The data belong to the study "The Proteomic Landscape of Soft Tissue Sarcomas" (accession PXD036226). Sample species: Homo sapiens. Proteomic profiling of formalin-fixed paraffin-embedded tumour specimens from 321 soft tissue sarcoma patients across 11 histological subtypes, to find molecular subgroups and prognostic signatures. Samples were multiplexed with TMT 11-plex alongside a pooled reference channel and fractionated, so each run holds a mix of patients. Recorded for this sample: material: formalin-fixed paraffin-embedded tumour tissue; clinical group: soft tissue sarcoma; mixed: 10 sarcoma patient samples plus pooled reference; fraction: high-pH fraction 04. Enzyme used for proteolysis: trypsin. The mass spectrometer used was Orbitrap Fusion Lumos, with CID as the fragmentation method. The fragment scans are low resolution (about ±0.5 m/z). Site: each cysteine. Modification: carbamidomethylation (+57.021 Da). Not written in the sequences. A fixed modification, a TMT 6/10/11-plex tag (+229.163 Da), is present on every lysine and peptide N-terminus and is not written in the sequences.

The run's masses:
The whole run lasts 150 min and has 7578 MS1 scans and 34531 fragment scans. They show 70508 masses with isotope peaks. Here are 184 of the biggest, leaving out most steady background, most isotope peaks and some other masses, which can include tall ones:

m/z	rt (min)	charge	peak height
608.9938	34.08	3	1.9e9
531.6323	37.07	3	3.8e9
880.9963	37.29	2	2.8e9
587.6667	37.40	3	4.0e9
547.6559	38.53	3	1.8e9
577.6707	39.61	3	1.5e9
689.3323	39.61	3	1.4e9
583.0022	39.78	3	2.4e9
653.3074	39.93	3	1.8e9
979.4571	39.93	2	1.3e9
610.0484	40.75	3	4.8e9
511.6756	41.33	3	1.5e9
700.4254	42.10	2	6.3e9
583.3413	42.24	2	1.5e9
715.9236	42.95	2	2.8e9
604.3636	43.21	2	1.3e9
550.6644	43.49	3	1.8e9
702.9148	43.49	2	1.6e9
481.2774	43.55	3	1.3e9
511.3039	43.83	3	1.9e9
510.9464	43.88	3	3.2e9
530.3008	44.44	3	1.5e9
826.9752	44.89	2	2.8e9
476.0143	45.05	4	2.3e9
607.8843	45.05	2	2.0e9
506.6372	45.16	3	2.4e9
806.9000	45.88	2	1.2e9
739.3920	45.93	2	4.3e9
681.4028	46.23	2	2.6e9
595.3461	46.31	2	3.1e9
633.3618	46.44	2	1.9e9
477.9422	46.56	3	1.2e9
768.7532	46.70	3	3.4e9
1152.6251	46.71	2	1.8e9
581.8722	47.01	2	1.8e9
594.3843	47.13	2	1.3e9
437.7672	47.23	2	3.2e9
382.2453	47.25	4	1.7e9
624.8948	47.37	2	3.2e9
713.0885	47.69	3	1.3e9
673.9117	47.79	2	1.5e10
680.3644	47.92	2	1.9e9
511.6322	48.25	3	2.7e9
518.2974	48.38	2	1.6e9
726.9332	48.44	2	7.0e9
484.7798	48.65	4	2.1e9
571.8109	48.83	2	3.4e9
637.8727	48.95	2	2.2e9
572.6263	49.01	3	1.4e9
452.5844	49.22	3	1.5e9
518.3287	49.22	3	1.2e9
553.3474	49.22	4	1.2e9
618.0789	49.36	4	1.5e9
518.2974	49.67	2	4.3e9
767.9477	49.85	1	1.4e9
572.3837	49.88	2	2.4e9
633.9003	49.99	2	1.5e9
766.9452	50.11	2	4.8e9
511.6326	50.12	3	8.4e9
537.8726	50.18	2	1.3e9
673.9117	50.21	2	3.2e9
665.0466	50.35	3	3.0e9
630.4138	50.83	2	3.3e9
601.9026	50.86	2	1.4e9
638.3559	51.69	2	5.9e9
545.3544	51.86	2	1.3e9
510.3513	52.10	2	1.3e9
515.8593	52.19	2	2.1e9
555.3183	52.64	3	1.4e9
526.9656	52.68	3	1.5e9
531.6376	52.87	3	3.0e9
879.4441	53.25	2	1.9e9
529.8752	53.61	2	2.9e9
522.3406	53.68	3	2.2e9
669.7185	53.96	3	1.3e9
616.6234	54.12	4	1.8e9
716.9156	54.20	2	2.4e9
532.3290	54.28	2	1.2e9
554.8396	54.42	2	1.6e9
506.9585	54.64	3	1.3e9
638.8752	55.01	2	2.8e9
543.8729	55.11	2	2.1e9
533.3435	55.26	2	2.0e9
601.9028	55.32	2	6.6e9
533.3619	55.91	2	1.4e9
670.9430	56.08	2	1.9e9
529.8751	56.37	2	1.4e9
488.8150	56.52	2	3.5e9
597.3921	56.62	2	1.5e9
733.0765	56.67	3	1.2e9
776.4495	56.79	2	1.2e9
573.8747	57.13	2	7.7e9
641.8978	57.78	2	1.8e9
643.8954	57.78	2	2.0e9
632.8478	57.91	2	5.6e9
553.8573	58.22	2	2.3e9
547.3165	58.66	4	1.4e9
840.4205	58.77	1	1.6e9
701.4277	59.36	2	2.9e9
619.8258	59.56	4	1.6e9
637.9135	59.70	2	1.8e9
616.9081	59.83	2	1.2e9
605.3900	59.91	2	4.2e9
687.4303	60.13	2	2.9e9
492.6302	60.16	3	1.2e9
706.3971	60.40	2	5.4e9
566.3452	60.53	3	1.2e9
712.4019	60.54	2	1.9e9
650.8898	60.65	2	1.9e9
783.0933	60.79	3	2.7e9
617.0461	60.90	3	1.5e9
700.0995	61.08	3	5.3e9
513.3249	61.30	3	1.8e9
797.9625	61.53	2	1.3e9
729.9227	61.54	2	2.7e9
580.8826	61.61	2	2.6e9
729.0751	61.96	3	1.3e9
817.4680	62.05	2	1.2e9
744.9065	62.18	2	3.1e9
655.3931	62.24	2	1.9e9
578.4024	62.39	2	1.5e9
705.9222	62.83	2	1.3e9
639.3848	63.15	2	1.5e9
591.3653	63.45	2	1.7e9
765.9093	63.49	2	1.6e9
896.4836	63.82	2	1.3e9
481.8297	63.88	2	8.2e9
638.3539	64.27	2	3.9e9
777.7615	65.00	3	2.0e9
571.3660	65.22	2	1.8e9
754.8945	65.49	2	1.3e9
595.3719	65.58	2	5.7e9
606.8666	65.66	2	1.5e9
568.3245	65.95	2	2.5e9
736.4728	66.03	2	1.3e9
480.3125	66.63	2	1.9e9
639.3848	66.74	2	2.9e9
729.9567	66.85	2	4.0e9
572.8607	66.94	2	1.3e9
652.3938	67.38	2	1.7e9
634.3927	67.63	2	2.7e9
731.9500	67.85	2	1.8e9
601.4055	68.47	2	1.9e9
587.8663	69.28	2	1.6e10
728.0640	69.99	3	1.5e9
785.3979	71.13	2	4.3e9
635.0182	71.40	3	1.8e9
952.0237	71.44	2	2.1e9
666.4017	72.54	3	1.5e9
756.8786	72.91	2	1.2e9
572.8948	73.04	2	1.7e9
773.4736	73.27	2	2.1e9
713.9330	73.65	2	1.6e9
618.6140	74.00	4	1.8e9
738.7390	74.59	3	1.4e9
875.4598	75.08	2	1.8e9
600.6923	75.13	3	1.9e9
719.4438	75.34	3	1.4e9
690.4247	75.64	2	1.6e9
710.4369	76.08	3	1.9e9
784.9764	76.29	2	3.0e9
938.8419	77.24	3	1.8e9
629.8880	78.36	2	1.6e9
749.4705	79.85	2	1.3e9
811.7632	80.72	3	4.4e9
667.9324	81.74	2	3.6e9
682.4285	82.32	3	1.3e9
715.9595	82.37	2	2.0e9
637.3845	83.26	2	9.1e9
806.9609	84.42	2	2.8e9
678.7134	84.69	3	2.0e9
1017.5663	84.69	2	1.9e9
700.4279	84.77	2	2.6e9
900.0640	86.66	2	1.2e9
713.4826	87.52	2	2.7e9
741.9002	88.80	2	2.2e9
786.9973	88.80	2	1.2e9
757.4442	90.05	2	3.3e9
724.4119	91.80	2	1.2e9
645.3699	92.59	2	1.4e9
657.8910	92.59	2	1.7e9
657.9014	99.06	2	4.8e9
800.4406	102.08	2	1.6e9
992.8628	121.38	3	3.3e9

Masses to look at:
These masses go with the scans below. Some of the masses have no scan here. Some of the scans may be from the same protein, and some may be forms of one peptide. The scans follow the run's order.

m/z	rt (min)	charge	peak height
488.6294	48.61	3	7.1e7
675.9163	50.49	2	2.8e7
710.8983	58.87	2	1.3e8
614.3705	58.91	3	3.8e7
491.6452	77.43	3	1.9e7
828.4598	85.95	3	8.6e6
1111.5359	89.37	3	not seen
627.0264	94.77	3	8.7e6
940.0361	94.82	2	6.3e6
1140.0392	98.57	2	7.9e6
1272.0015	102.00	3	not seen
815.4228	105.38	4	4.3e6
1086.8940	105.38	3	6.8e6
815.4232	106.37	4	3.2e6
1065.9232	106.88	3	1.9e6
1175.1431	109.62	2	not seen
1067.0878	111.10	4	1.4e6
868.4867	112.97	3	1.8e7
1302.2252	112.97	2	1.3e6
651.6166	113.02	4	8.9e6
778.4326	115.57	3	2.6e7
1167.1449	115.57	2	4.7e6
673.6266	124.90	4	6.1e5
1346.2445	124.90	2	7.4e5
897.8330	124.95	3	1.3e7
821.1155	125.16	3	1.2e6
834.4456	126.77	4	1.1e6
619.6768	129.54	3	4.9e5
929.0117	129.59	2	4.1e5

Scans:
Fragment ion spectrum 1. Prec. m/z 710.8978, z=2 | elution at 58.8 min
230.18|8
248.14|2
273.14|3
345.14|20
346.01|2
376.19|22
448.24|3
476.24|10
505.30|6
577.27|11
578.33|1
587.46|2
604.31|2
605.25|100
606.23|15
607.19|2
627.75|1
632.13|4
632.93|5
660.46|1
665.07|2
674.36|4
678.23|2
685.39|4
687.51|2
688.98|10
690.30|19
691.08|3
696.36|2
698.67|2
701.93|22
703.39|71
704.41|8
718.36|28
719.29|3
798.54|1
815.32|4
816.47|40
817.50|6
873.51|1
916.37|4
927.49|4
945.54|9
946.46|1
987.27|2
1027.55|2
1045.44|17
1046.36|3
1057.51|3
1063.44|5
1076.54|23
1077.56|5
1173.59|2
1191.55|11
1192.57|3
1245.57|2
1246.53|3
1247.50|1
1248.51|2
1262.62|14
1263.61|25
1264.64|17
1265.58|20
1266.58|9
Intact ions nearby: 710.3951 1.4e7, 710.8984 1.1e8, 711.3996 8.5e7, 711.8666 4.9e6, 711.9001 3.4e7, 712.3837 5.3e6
Match: DMELPTEK
Confidence: near certain
Other possibilities: n/a
Source protein: Microtubule-associated protein 4 (MAP4, P27816)
Matched peaks:
376.19,y1
505.30,y2
703.39,y4
816.47,y5
945.54,y6
1076.54,y7
345.14,b1
476.24,b2
605.25,b3
718.36,b4
815.32,b5
916.37,b6
1045.44,b7
685.39,y4-18
927.49,y6-18
448.24,a2
577.27,a3
690.30,a4
701.93,precursor-18^2
704.41,y4 13C
719.29,b4 13C
817.50,y5 13C
946.46,y6 13C
1046.36,b7 13C
1077.56,y7 13C

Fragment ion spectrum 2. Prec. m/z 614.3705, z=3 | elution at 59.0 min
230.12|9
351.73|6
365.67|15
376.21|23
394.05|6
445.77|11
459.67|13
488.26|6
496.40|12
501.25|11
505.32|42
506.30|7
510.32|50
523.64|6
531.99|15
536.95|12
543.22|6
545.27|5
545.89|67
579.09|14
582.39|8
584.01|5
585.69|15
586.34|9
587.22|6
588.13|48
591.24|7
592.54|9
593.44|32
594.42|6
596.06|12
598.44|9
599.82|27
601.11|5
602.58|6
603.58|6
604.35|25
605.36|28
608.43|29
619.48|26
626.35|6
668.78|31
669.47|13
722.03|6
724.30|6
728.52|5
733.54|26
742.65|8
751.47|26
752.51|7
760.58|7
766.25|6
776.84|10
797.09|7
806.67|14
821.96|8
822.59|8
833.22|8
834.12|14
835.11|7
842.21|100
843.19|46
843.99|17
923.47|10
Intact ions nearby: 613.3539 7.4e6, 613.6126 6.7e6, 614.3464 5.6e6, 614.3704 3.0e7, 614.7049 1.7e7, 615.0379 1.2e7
Match: KE[+14.0157]GMTAFVEK
Confidence: very likely
Other possibilities: n/a
Source protein: Enoyl-CoA hydratase, mitochondrial (ECHS1, P30084)
Matched peaks:
376.21,y1
505.32,y2
604.35,y3
751.47,y4
822.59,y5
923.47,y6
365.67,b2^2
459.67,b4^2
510.32,b5^2
545.89,b6^2
668.78,b8^2
733.54,b9^2
488.26,y2-17
586.34,y3-18
501.25,b5-18^2
536.95,b6-18^2
608.43,precursor-18^3
506.30,y2 13C
752.51,y4 13C

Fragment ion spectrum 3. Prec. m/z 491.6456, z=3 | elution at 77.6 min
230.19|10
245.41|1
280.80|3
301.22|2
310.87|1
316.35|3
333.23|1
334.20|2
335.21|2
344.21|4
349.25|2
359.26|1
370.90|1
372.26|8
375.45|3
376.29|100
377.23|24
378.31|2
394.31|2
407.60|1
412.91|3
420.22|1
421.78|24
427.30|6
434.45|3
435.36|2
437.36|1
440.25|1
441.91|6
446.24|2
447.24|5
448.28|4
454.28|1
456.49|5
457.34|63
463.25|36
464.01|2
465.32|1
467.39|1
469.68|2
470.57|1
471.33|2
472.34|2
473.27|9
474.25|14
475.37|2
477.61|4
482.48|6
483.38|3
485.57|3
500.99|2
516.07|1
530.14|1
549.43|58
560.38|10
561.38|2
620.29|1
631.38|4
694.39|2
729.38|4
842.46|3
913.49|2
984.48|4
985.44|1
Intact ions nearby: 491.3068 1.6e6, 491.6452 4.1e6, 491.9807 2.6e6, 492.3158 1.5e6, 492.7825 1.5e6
Match: IEQELAAIK
Confidence: very likely
Other possibilities: n/a
Source protein: Collagen alpha-1(XII) chain (COL12A1, Q99715)
Matched peaks:
376.29,y1
560.38,y3
280.80,y3^2
631.38,y4
316.35,y4^2
729.38,b4
842.46,b5
421.78,b5^2
913.49,b6
457.34,b6^2
984.48,b7
549.43,b8^2
471.33,y2-18
412.91,b5-18^2
377.23,y1 13C
561.38,y3 13C
985.44,b7 13C

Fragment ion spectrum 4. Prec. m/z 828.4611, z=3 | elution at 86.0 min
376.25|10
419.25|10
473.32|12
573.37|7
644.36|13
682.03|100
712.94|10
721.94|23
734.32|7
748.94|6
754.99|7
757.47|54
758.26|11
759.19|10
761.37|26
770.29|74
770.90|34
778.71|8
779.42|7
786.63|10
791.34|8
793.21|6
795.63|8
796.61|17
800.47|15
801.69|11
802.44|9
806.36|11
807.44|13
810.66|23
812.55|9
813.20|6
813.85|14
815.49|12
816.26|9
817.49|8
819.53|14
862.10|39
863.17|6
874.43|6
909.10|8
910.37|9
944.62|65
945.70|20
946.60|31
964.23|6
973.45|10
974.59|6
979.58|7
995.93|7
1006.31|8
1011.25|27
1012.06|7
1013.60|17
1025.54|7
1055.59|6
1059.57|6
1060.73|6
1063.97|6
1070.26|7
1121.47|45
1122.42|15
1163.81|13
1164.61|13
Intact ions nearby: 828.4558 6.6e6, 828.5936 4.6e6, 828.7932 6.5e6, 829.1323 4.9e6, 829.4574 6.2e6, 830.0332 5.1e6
Match: DITSDTSGDFRN[+0.9840]ALLSLAK
Confidence: likely
Other possibilities: n/a
Source protein: Annexin A1 (ANXA1, P04083), if the peptide is right
Matched peaks:
376.25,y1
944.62,y7
1059.57,y8
682.03,y10^2
862.10,y14^2
1013.60,y17^2
1070.26,y18^2
761.37,b5
1006.31,b8
1121.47,b9
712.94,b11^2
770.29,b12^2
806.36,b13^2
945.70,y7 13C
1122.42,b9 13C

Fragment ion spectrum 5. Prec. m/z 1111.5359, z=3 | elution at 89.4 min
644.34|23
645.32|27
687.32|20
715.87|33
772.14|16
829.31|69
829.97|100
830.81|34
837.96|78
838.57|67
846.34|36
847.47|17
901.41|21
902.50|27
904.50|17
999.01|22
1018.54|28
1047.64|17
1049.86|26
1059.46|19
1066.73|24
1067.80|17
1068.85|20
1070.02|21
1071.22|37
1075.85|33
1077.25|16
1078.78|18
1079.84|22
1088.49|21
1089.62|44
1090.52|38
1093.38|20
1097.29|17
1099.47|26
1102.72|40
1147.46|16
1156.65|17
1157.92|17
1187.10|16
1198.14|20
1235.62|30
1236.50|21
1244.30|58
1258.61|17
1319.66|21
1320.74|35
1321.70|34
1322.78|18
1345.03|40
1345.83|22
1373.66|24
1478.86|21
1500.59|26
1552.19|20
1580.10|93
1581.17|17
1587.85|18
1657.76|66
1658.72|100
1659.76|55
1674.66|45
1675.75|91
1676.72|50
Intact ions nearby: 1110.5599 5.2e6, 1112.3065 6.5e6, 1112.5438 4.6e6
Match: unknown

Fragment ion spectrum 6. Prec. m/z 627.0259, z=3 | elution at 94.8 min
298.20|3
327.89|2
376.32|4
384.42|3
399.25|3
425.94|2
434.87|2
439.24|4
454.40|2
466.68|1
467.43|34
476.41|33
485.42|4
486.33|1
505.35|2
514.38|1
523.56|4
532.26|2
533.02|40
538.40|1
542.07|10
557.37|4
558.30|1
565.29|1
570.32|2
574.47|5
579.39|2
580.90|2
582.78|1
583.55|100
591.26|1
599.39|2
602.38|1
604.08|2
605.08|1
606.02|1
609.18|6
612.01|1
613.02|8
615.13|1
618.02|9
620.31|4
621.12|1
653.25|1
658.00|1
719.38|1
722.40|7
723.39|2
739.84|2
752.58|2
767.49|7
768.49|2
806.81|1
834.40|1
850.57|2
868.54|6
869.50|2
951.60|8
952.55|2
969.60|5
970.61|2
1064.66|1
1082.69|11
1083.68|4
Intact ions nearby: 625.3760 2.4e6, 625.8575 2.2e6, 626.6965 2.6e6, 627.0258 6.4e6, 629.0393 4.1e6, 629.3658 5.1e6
Match: TDYIPLLDVDEK
Confidence: very likely
Other possibilities: n/a
Source protein: Microtubule-associated protein 4 (MAP4, P27816)
Matched peaks:
376.32,y1
505.35,y2
620.31,y3
579.39,y8^2
609.18,b3
722.40,b4
523.56,b7^2
752.58,b11^2
621.12,y3 13C
723.39,b4 13C

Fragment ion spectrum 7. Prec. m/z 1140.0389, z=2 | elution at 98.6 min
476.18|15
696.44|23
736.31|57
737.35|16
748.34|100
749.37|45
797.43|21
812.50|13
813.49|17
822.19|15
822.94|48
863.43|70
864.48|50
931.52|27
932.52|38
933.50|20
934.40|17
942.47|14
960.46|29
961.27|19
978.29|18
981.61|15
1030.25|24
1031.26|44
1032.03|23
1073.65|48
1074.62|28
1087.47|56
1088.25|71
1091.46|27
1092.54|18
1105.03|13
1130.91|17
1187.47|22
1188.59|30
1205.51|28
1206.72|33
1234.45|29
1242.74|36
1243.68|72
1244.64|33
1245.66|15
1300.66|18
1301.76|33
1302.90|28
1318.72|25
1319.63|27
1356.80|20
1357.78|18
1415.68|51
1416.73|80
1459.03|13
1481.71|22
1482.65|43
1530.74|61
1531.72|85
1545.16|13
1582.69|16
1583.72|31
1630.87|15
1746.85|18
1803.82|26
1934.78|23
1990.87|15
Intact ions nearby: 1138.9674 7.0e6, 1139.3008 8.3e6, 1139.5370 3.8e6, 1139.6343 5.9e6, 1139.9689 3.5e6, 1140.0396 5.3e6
Match: DMGYTYLNIDDCWIGGR at M+1
Confidence: very likely
Other possibilities: n/a
Source protein: Alpha-N-acetylgalactosaminidase (NAGA, P17050)
Matched peaks:
748.34,y6
863.43,y7
1091.46,y9
1205.51,y10
1318.72,y11
1481.71,y12
1582.69,y13
476.18,b2
696.44,b4
797.43,b5
960.46,b6
1073.65,b7
1300.66,b9
1415.68,b10
1530.74,b11
1188.59,y10-17
942.47,b6-18
1187.47,b8 or y10-18
749.37,y6 13C
961.27,b6 13C
1074.62,b7 13C
1092.54,y9 13C

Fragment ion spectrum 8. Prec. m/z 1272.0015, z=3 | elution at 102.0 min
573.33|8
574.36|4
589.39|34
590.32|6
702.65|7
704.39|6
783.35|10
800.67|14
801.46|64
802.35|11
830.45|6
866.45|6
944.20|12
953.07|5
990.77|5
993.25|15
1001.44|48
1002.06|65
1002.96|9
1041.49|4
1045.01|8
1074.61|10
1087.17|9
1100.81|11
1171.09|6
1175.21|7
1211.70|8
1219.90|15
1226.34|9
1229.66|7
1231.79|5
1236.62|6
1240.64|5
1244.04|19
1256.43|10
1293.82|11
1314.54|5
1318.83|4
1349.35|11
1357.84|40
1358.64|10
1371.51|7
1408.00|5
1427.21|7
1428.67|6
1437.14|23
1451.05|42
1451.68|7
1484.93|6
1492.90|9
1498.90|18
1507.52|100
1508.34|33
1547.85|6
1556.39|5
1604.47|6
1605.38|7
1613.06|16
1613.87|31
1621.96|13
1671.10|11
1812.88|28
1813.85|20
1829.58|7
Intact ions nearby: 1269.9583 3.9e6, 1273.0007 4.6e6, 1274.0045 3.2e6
Match: EVDEQMLNVQNKN[+0.9840]SSYFVEWIPN[+0.9840]NVK
Confidence: likely
Other possibilities: EVDEQMLN[+0.9840]VQNKNSSYFVEWIPN[+0.9840]NVK (long shot); EVDEQMLNVQN[+0.9840]KNSSYFVEWIPN[+0.9840]NVK (long shot); EVDEQMLNVQNKN[+0.9840]SSYFVEWIPNN[+0.9840]VK (long shot)
Source protein: Tubulin beta chain (TUBB, P07437) (or a close relative)
Matched peaks, assuming the first:
589.39,y3
704.39,y4
801.46,y5
1100.81,y7
1229.66,y8
1812.88,y13
800.67,y16^3
1427.21,y20^2
1492.90,y21^2
573.33,b3
830.45,b5
1074.61,b7
944.20,b12^2
1001.44,b13^2
1045.01,b14^2
1244.04,b17^2
1357.84,b19^2
1451.05,b20^2
1507.52,b21^2
783.35,y5-18
1211.70,y8-18
1604.47,b23-18^2
590.32,y3 13C
802.35,y5 13C
1813.85,y13 13C

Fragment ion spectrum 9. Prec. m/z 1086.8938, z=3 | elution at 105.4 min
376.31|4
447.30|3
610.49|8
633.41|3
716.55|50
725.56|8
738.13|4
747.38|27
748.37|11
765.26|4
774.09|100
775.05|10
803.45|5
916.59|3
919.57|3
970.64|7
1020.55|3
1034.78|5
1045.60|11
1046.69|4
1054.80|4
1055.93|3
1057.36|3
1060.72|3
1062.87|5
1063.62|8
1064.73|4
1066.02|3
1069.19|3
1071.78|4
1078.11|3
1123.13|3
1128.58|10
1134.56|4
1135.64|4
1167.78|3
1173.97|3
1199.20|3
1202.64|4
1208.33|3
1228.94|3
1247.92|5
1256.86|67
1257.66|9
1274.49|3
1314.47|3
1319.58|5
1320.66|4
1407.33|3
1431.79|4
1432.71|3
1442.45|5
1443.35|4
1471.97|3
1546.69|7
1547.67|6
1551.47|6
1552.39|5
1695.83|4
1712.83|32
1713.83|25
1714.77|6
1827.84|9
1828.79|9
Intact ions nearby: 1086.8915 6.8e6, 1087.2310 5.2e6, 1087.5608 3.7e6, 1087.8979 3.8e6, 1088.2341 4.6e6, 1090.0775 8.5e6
Match: SGPFGQIFRPDN[+0.9840]FVFGQSGAGN[+0.9840]NWAK
Confidence: very likely
Other possibilities: n/a
Source protein: Tubulin beta chain (TUBB, P07437) (or a close relative)
Matched peaks:
376.31,y1
447.30,y2
633.41,y3
747.38,y4
919.57,y6
1134.56,y9
1319.58,y11
1712.83,y14
1827.84,y15
1020.55,y17^2
1471.97,y25^2
803.45,b6
916.59,b7
1063.62,b8
610.49,b9^2
1431.79,b11
716.55,b11^2
1546.69,b12
774.09,b12^2
970.64,b15^2
1199.20,b21^2
1256.86,b22^2
1695.83,y14-17
1045.60,b8-18
1202.64,b9-17
748.37,y4 13C
1046.69,b8-18 13C
1064.73,b8 13C
1320.66,y11 13C
1432.71,b11 13C
1547.67,b12 13C
1713.83,y14 13C
1828.79,y15 13C

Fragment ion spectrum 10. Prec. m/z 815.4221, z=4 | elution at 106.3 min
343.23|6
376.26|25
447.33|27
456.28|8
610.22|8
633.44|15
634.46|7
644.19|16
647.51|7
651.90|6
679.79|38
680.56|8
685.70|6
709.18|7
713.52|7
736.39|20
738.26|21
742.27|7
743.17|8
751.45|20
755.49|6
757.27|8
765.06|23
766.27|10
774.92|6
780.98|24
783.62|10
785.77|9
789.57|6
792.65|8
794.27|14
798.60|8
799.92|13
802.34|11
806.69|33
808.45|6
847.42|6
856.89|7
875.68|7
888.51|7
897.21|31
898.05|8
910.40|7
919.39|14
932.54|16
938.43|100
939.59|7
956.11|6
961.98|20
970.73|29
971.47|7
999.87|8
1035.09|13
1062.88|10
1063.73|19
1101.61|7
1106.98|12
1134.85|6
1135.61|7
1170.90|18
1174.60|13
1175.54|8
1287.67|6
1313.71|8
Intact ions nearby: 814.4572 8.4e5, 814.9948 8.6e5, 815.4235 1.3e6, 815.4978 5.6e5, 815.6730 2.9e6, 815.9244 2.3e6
Same neutral mass as scan 9, at another charge. A modification may sit on another residue here, which would move the fragments between the two sites. The peaks in common include that scan's b15^2, y1, y2, y3 and y6.
Match: SGPFGQIFRPDN[+0.9840]FVFGQSGAGNN[+0.9840]WAK
Confidence: toss-up
Other possibilities: SGPFGQIFRPDN[+0.9840]FVFGQSGAGN[+0.9840]NWAK (long shot); SGPFGQIFRPDN[+0.9840]FVFGQ[+0.9840]SGAGNNWAK (long shot)
Source protein: Tubulin beta chain (TUBB, P07437) (or a close relative)
Matched peaks, assuming the first:
376.26,y1
447.33,y2
633.44,y3
919.39,y6
783.62,y13^2
856.89,y14^2
847.42,b13^2
897.21,b14^2
970.73,b15^2
1062.88,b17^2
1106.98,b18^2
1170.90,b20^2
1313.71,b23^2
634.46,y3 13C

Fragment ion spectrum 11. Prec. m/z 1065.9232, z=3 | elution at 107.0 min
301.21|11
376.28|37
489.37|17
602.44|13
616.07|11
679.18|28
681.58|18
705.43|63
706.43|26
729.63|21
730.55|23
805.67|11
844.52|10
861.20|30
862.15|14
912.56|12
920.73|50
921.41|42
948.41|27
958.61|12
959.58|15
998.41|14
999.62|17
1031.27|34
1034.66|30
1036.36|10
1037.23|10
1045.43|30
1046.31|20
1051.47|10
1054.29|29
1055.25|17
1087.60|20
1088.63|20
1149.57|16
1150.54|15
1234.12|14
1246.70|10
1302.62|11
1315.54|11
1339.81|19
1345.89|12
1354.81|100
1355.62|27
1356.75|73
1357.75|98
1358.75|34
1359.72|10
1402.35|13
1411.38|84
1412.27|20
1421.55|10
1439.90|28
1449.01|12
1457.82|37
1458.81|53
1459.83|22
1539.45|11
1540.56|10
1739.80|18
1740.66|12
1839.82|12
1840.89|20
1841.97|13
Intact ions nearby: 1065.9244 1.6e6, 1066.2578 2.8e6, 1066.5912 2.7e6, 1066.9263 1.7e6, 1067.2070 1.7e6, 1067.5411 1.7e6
Match: APPPLPPVYSMETETPTAEDIQLLK
Confidence: near certain
Other possibilities: n/a
Source protein: Serine/threonine-protein phosphatase 2A 56 kDa regulatory subunit delta isoform (PPP2R5D, Q14738)
Matched peaks:
376.28,y1
489.37,y2
602.44,y3
730.55,y4
958.61,y6
1087.60,y7
1356.75,y10
679.18,y10^2
1457.82,y11
729.63,y11^2
844.52,y13^2
1149.57,y18^2
1302.62,y21^2
301.21,b1
705.43,b5
805.67,b13^2
1839.82,b15
920.73,b15^2
1339.81,y10-17
706.43,b5 13C

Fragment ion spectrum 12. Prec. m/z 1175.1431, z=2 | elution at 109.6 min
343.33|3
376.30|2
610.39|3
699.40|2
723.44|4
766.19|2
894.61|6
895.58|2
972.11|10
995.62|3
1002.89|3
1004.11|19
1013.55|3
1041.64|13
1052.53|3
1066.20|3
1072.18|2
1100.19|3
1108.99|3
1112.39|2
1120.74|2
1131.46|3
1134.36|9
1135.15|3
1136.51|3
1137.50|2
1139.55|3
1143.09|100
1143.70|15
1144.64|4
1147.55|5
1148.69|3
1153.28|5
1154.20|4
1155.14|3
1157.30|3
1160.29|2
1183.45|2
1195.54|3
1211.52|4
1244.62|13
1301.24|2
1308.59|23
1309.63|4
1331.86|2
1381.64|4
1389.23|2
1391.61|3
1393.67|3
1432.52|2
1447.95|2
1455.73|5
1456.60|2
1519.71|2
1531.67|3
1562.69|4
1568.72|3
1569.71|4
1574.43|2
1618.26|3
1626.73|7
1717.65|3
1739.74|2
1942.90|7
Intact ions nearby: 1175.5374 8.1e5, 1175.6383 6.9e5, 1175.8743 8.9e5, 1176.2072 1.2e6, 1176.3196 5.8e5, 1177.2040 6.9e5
Match: LPGLLGNFPGPFEEEM[+15.9949]K
Confidence: near certain
Other possibilities: n/a
Source protein: Acid ceramidase (ASAH1, Q13510)
Matched peaks:
376.30,y1
1211.52,y8
1308.59,y9
1455.73,y10
1569.71,y11
1626.73,y12
1739.74,y13
1004.11,y16^2
343.33,b1
610.39,b4
723.44,b5
894.61,b7
1041.64,b8
1195.54,b10
1568.72,b13
1136.51,y7-18
1120.74,b9-18
1013.55,a8
895.58,b7 13C
1309.63,y9 13C
1456.60,y10 13C

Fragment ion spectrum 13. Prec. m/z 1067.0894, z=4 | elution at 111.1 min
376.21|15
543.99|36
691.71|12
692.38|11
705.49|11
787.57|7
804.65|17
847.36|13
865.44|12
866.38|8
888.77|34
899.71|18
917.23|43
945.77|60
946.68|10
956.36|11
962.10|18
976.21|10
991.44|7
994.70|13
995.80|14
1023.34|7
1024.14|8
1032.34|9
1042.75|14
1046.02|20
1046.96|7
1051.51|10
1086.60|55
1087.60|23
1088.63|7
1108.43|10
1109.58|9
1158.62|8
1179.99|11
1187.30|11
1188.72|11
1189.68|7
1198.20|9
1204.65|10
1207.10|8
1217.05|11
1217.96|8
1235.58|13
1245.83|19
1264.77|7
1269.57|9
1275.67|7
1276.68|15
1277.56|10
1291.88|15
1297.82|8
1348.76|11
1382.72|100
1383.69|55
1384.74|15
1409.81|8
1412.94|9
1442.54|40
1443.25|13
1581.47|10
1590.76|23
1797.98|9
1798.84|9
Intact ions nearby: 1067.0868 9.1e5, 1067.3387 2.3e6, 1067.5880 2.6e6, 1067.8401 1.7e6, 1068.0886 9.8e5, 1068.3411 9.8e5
Match: AS[+79.9663]PATQPPPLLPPSATGPDATVGGPAPTPLLPPSATASVK
Confidence: likely
Other possibilities: ASPAT[+79.9663]QPPPLLPPSATGPDATVGGPAPTPLLPPSATASVK (long shot)
Source protein: KH domain-containing, RNA-binding, signal transduction-associated protein 1 (KHDRBS1, Q07666)
Matched peaks, assuming the first:
376.21,y1
1086.60,y9
543.99,y9^2
1409.81,y12
705.49,y12^2
804.65,y14^2
888.77,y16^2
917.23,y17^2
945.77,y18^2
1046.02,y20^2
1187.30,y23^2
1442.54,y29^2
865.44,b6
1269.57,b10
1382.72,b11
1188.72,b22^2
1217.05,b23^2
1245.83,b24^2
787.57,y6-18
847.36,b6-18
1581.47,b31-18^2
1590.76,b31^2 or y14-17
1042.75,precursor-98^4
866.38,b6 13C
1087.60,y9 13C
1383.69,b11 13C

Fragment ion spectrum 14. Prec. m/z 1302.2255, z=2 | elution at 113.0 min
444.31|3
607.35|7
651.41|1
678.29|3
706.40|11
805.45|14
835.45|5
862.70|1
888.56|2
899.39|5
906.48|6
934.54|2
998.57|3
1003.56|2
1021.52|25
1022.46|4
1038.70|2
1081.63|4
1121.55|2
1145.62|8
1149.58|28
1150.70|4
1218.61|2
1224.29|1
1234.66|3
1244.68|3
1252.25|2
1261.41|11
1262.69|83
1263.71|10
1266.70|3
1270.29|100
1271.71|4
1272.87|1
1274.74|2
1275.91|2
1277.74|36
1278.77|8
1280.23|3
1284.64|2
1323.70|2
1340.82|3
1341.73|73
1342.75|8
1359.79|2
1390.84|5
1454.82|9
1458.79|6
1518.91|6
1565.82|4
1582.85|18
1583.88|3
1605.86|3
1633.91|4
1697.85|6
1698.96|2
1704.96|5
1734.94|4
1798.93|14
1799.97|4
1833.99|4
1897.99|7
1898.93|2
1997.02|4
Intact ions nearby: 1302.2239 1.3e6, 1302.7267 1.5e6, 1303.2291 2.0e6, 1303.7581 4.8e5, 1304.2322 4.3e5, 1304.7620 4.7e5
Match: DVYVVTDQIPVFVTM[+15.9949]FQK
Confidence: near certain
Other possibilities: n/a
Source protein: Transmembrane glycoprotein NMB (GPNMB, Q14956)
Matched peaks:
651.41,y3
899.39,y5
998.57,y6
1145.62,y7
1341.73,y9
1454.82,y10
1582.85,y11
1697.85,y12
1798.93,y13
1897.99,y14
1997.02,y15
444.31,b2
607.35,b3
706.40,b4
805.45,b5
906.48,b6
1021.52,b7
1149.58,b8
1262.69,b9
1359.79,b10
1458.79,b11
1605.86,b12
1704.96,b13
1323.70,y9-18
1565.82,y11-17
888.56,b6-18
1003.56,b7-18
678.29,a4
1121.55,a8
1234.66,a9
1022.46,b7 13C
1150.70,b8 13C
1263.71,b9 13C
1342.75,y9 13C
1583.88,y11 13C
1698.96,y12 13C
1799.97,y13 13C
1898.93,y14 13C

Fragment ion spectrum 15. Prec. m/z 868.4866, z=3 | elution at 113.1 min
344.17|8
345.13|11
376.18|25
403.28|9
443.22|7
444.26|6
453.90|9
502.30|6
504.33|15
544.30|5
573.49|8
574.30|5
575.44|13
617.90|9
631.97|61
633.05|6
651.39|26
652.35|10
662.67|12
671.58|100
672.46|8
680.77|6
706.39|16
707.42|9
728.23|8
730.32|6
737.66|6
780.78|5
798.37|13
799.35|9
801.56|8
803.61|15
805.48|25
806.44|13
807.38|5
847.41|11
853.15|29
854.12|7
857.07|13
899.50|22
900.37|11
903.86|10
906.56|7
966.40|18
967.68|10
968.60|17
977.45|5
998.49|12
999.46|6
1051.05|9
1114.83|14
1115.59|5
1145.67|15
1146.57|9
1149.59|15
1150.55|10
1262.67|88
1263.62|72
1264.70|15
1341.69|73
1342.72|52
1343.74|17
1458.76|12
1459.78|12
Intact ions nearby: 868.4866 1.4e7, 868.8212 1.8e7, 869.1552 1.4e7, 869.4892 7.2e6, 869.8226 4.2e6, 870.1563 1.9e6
Same neutral mass as scan 14, at another charge and at about the same time. Recurring here: scan 14's b8, b9, b11, y3, y5, y6, y7 and y9.
Match: DVYVVTDQIPVFVTM[+15.9949]FQK
Confidence: near certain
Other possibilities: n/a
Source protein: Transmembrane glycoprotein NMB (GPNMB, Q14956)
Matched peaks:
376.18,y1
504.33,y2
651.39,y3
798.37,y4
899.50,y5
998.49,y6
1145.67,y7
573.49,y7^2
1341.69,y9
671.58,y9^2
728.23,y10^2
345.13,b1
444.26,b2
706.39,b4
805.48,b5
403.28,b5^2
906.56,b6
1149.59,b8
575.44,b8^2
1262.67,b9
631.97,b9^2
1458.76,b11
803.61,b12^2
853.15,b13^2
903.86,b14^2
1114.83,b17^2
652.35,y3 13C
707.42,b4 13C
806.44,b5 13C
900.37,y5 13C
999.46,y6 13C
1146.57,y7 13C
1150.55,b8 13C
1263.62,b9 13C
1342.72,y9 13C
1459.78,b11 13C

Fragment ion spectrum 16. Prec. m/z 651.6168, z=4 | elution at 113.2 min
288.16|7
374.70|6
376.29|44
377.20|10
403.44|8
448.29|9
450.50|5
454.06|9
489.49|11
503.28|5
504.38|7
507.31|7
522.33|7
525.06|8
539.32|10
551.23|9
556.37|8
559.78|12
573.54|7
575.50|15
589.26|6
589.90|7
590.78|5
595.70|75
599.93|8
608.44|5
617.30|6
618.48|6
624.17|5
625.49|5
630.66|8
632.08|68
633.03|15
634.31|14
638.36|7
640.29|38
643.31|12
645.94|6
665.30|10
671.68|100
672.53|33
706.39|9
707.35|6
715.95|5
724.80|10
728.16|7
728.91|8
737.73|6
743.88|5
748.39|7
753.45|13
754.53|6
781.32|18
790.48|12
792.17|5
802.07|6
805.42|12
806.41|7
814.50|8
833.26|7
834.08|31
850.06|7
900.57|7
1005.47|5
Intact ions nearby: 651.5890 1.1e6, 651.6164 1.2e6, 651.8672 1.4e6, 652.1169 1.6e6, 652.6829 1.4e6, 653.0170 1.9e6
Same neutral mass as scan 15, at another charge and at about the same time. Recurring here: that scan's b5, b5^2, b8^2, b9^2, y1, y2, y9^2 and y10^2.
Match: DVYVVTDQIPVFVTM[+15.9949]FQK
Confidence: near certain
Other possibilities: n/a
Source protein: Transmembrane glycoprotein NMB (GPNMB, Q14956)
Matched peaks:
376.29,y1
504.38,y2
671.68,y9^2
728.16,y10^2
792.17,y11^2
706.39,b4
805.42,b5
403.44,b5^2
575.50,b8^2
632.08,b9^2
634.31,y3-17
781.32,y4-17
589.26,b3-18
377.20,y1 13C
806.41,b5 13C

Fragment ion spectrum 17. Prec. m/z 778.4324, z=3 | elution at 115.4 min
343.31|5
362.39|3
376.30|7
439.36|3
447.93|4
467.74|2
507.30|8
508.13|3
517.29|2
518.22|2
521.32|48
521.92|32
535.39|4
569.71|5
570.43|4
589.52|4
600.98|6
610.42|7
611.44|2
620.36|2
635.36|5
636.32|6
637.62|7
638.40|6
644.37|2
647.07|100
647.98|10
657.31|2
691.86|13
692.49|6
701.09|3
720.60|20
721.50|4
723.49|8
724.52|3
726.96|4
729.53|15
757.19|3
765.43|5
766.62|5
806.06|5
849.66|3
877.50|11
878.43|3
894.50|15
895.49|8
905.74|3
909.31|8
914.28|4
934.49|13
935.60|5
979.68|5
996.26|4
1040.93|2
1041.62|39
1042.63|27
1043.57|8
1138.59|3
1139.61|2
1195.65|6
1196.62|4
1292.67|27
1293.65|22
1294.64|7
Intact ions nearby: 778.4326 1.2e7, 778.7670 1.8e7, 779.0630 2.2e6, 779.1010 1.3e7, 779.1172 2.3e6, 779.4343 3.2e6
Against scan 12, the neutral mass is about 16.00 Da lighter. Shared peaks include scan 12's b1, b4, b5 and y1. Moved by the same mass, divided by the ion's charge: that scan's y9 to 1292.67, y16^2 to 996.26.
Match: LPGLLGNFPGPFEEEMK
Confidence: near certain
Other possibilities: n/a
Source protein: Acid ceramidase (ASAH1, Q13510)
Matched peaks:
376.30,y1
507.30,y2
636.32,y3
765.43,y4
1292.67,y9
806.06,y12^2
996.26,y16^2
343.31,b1
610.42,b4
723.49,b5
521.32,b8^2
647.07,b11^2 or y9^2
720.60,b12^2 or y10^2
877.50,b7-17 or y5-17
894.50,y5 or b7
1041.62,b8 or y6
508.13,y2 13C
611.44,b4 13C
724.52,b5 13C
1293.65,y9 13C

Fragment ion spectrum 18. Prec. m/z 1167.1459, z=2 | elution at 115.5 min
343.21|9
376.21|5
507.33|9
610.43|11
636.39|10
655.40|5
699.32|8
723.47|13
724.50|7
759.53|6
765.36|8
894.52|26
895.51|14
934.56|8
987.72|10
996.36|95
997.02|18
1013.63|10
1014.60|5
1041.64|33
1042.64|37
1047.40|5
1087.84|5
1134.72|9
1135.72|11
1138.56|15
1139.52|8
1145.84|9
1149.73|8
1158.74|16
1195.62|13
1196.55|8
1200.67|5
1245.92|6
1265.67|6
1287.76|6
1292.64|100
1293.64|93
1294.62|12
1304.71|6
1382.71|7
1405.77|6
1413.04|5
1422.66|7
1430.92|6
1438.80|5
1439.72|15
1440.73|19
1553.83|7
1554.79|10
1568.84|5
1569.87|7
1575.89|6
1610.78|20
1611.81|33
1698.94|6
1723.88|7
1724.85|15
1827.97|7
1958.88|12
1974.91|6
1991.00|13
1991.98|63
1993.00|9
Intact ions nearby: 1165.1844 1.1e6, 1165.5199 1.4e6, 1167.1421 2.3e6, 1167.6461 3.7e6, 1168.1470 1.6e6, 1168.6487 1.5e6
The same neutral mass as scan 17, at another charge and at about the same time. Recurring here: that scan's b4, b5, y1, y2, y3, y4, y9 and y16^2.
Match: LPGLLGNFPGPFEEEMK
Confidence: near certain
Other possibilities: n/a
Source protein: Acid ceramidase (ASAH1, Q13510)
Matched peaks:
376.21,y1
507.33,y2
636.39,y3
765.36,y4
1138.56,y7
1195.62,y8
1292.64,y9
1439.72,y10
1553.83,y11
1610.78,y12
1723.88,y13
1991.00,y16
996.36,y16^2
343.21,b1
610.43,b4
723.47,b5
1041.64,b8
1568.84,b13
1422.66,y10-17
1013.63,a8
894.52,b7 or y5
724.50,b5 13C
1139.52,y7 13C
1196.55,y8 13C
1293.64,y9 13C

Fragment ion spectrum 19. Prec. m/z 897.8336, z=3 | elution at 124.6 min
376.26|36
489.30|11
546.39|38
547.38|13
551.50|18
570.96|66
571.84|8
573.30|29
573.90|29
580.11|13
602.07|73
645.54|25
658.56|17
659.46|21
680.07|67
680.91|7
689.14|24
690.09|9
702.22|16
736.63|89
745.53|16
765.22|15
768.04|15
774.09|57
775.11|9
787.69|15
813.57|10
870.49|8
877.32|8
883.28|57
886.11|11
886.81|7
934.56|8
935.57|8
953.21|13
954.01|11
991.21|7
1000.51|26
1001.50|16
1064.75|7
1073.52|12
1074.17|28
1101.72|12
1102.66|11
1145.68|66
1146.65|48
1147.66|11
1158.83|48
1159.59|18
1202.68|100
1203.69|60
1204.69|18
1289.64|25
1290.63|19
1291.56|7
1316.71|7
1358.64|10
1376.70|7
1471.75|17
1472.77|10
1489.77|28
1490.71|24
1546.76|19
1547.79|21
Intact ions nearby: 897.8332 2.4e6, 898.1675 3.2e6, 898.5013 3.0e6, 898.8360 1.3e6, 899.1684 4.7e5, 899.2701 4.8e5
Match: NWIEEVTGMSIGPNFQLGLK
Confidence: near certain
Other possibilities: n/a
Source protein: Calponin-3 (CNN3, Q15417)
Matched peaks:
376.26,y1
489.30,y2
546.39,y3
659.46,y4
934.56,y6
1145.68,y8
573.30,y8^2
1202.68,y9
602.07,y9^2
658.56,y10^2
702.22,y11^2
1000.51,b6
1289.64,b9
1376.70,b10
689.14,b10^2
1489.77,b11
745.53,b11^2
1546.76,b12
774.09,b12^2
953.21,b15^2
1158.83,b19^2
886.81,y15-18^2
1358.64,b10-18
680.07,b10-18^2
1471.75,b11-18
736.63,b11-18^2
813.57,b13-18^2
870.49,b14-18^2
1064.75,b17-18^2
547.38,y3 13C
1001.50,b6 13C
1146.65,y8 13C
1203.69,y9 13C
1290.63,b9 13C
1472.77,b11-18 13C
1490.71,b11 13C
1547.79,b12 13C

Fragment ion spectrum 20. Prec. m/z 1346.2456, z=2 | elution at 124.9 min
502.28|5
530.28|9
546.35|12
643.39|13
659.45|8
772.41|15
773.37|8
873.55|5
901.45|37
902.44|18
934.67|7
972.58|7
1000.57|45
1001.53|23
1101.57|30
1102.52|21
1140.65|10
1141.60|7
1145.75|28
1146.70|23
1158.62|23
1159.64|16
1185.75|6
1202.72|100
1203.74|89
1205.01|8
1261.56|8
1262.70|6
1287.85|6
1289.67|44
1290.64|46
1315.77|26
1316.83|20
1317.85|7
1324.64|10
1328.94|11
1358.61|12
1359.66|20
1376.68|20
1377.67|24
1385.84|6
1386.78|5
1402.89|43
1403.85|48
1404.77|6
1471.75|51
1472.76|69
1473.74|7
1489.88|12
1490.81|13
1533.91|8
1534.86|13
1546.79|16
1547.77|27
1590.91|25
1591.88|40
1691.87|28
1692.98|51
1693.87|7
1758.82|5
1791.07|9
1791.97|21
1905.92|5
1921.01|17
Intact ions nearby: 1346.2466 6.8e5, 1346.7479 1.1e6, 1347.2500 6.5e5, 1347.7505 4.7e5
Same neutral mass as scan 19, at another charge and at about the same time. The peaks in common include scan 19's b10, b11, b12, y3, y4, y6, y8 and y9.
Match: NWIEEVTGMSIGPNFQLGLK
Confidence: near certain
Other possibilities: n/a
Source protein: Calponin-3 (CNN3, Q15417)
Matched peaks:
546.35,y3
659.45,y4
934.67,y6
1145.75,y8
1202.72,y9
1315.77,y10
1402.89,y11
1533.91,y12
1590.91,y13
1691.87,y14
1791.07,y15
530.28,b2
643.39,b3
772.41,b4
901.45,b5
1000.57,b6
1101.57,b7
1158.62,b8
1289.67,b9
1376.68,b10
1489.88,b11
1546.79,b12
1185.75,y9-17
1385.84,y11-17
1140.65,b8-18
1358.61,b10-18
1359.66,b10-17
1471.75,b11-18
1472.76,b11-17
502.28,a2
873.55,a5
972.58,a6
1261.56,a9
773.37,b4 13C
902.44,b5 13C
1001.53,b6 13C
1102.52,b7 13C
1146.70,y8 13C
1159.64,b8 13C
1203.74,y9 13C
1316.83,y10 13C
1386.78,y11-17 13C
1473.74,b11-17 13C
1490.81,b11 13C

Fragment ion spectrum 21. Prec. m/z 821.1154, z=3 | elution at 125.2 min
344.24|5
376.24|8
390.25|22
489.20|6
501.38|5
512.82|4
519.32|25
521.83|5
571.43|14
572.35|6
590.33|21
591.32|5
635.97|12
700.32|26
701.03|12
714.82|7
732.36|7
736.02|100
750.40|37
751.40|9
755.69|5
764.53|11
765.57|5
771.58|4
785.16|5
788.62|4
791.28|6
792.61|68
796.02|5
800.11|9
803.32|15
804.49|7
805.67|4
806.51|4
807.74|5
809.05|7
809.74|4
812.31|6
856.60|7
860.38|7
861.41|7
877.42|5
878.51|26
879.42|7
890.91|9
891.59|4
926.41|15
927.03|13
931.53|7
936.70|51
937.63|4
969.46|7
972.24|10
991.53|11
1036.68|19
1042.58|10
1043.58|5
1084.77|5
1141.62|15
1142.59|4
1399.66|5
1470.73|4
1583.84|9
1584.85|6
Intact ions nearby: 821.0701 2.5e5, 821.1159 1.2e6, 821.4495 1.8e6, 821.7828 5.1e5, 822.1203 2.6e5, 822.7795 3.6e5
Match: ICPVETLVEEAIQCAE[+14.0157]K
Confidence: very likely
Other possibilities: n/a
Source protein: Enoyl-CoA hydratase, mitochondrial (ECHS1, P30084)
Matched peaks:
376.24,y1
519.32,y2
590.33,y3
750.40,y4
878.51,y5
991.53,y6
931.53,y14^2
1042.58,b7
1141.62,b8
571.43,b8^2
635.97,b9^2
1399.66,b10
700.32,b10^2
1470.73,b11
736.02,b11^2
1583.84,b12
792.61,b12^2
856.60,b13^2
936.70,b14^2
972.24,b15^2
501.38,y2-18
732.36,y4-18
860.38,y5-18
591.32,y3 13C
751.40,y4 13C
879.42,y5 13C
1142.59,b8 13C
1584.85,b12 13C

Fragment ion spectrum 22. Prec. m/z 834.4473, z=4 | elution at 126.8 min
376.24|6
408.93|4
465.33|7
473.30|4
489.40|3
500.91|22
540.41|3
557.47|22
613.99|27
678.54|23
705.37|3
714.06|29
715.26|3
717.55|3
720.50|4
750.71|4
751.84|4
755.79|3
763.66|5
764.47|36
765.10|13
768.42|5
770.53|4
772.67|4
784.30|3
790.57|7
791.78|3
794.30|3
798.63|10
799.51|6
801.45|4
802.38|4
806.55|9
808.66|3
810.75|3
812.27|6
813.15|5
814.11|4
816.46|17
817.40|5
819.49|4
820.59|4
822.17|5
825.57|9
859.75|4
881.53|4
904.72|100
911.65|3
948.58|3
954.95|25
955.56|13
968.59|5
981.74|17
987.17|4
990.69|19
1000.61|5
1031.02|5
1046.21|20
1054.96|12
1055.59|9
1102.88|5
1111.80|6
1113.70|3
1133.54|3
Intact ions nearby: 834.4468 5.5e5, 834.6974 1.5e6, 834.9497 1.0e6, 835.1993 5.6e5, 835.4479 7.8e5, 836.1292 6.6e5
Match: MGVEAVIALLEATPDTPACVVSLN[+0.9840]GNHAVR
Confidence: likely
Other possibilities: MGVEAVIALLEATPDTPACVVSLNGN[+0.9840]HAVR (long shot)
Source protein: ATP-dependent 6-phosphofructokinase, platelet type (PFKP, Q01813)
Matched peaks, assuming the first:
768.42,y7
881.53,y8
968.59,y9
798.63,y15^2
904.72,y17^2
954.95,y18^2
990.69,y19^2
1054.96,y20^2
816.46,b6
1000.61,b8
500.91,b8^2
1113.70,b9
557.47,b9^2
613.99,b10^2
678.54,b11^2
714.06,b12^2
764.47,b13^2
981.74,y19-18^2
1046.21,y20-18^2
489.40,a3
817.40,b6 13C

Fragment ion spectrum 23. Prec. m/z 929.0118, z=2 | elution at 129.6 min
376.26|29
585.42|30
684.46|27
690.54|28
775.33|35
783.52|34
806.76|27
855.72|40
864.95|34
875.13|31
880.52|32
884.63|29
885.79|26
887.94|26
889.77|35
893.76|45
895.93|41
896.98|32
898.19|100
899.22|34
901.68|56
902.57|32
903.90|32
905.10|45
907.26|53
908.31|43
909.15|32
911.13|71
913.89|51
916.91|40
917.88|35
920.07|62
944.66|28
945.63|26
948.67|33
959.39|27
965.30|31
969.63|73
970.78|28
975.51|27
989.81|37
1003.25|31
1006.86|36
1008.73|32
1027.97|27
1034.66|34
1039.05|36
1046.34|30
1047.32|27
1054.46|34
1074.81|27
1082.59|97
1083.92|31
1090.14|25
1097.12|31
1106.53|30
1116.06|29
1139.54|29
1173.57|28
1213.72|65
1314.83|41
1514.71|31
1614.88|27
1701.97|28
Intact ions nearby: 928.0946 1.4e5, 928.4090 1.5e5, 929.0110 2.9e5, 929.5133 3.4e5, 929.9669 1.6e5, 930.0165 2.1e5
Match: IIEVVDAIMTTAQSH
Confidence: near certain
Other possibilities: n/a
Source protein: ATP-dependent 6-phosphofructokinase, platelet type (PFKP, Q01813)
Matched peaks:
775.33,y7
959.39,y9
1173.57,y11
1514.71,y14
585.42,b3
684.46,b4
783.52,b5
969.63,b7
1082.59,b8
1213.72,b9
1314.83,b10
1614.88,b13
1701.97,b14
880.52,b6-18
920.07,precursor-18^2
970.78,b7 13C

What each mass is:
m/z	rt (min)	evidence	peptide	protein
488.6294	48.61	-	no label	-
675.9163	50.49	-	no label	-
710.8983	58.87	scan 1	DMELPTEK	MAP4
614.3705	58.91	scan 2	KE[+14.0157]GMTAFVEK	ECHS1
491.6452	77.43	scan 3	IEQELAAIK	COL12A1
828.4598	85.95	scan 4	DITSDTSGDFRN[+0.9840]ALLSLAK (uncertain)	ANXA1, if the peptide is right
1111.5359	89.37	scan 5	no label	-
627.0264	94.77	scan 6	TDYIPLLDVDEK	MAP4
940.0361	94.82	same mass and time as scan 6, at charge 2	TDYIPLLDVDEK	MAP4
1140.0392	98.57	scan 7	DMGYTYLNIDDCWIGGR at M+1	NAGA
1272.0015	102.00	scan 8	EVDEQMLNVQNKN[+0.9840]SSYFVEWIPN[+0.9840]NVK (site uncertain)	TUBB (or a close relative)
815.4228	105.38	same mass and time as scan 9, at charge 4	SGPFGQIFRPDN[+0.9840]FVFGQSGAGN[+0.9840]NWAK	TUBB (or a close relative)
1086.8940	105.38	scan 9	SGPFGQIFRPDN[+0.9840]FVFGQSGAGN[+0.9840]NWAK	TUBB (or a close relative)
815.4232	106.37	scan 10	SGPFGQIFRPDN[+0.9840]FVFGQSGAGNN[+0.9840]WAK (site uncertain)	TUBB (or a close relative)
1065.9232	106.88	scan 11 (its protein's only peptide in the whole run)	APPPLPPVYSMETETPTAEDIQLLK	PPP2R5D (rests on one peptide)
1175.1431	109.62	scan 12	LPGLLGNFPGPFEEEM[+15.9949]K	ASAH1
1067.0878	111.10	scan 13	AS[+79.9663]PATQPPPLLPPSATGPDATVGGPAPTPLLPPSATASVK (site uncertain)	KHDRBS1
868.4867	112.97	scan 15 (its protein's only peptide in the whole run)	DVYVVTDQIPVFVTM[+15.9949]FQK	GPNMB (rests on one peptide)
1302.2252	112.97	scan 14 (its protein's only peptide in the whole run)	DVYVVTDQIPVFVTM[+15.9949]FQK	GPNMB (rests on one peptide)
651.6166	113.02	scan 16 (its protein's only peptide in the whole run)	DVYVVTDQIPVFVTM[+15.9949]FQK	GPNMB (rests on one peptide)
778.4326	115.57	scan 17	LPGLLGNFPGPFEEEMK	ASAH1
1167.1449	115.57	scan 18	LPGLLGNFPGPFEEEMK	ASAH1
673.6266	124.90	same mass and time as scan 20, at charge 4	NWIEEVTGMSIGPNFQLGLK	CNN3
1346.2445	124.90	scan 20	NWIEEVTGMSIGPNFQLGLK	CNN3
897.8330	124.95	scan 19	NWIEEVTGMSIGPNFQLGLK	CNN3
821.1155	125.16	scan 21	ICPVETLVEEAIQCAE[+14.0157]K	ECHS1
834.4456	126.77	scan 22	MGVEAVIALLEATPDTPACVVSLN[+0.9840]GNHAVR (site uncertain)	PFKP
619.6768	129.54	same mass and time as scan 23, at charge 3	IIEVVDAIMTTAQSH	PFKP
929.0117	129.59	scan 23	IIEVVDAIMTTAQSH	PFKP

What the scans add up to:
- Scans 1 and 6: 2 peptides of Microtubule-associated protein 4 (MAP4, P27816). These scans cover residues 45-56 and 305-312 of its 1152 residues.
- Scans 2 and 21: 2 peptides of Enoyl-CoA hydratase, mitochondrial (ECHS1, P30084). These scans cover residues 212-228 and 273-282 of its 290 residues.
- Scans 8, 9 and 10: 2 peptides of Tubulin beta chain (TUBB, P07437). These scans cover residues 78-103 and 325-350 of its 444 residues. Each could also come from a close relative.
- Scans 22 and 23: 2 peptides of ATP-dependent 6-phosphofructokinase, platelet type (PFKP, Q01813). These scans cover residues 194-208 and 325-354 of its 784 residues.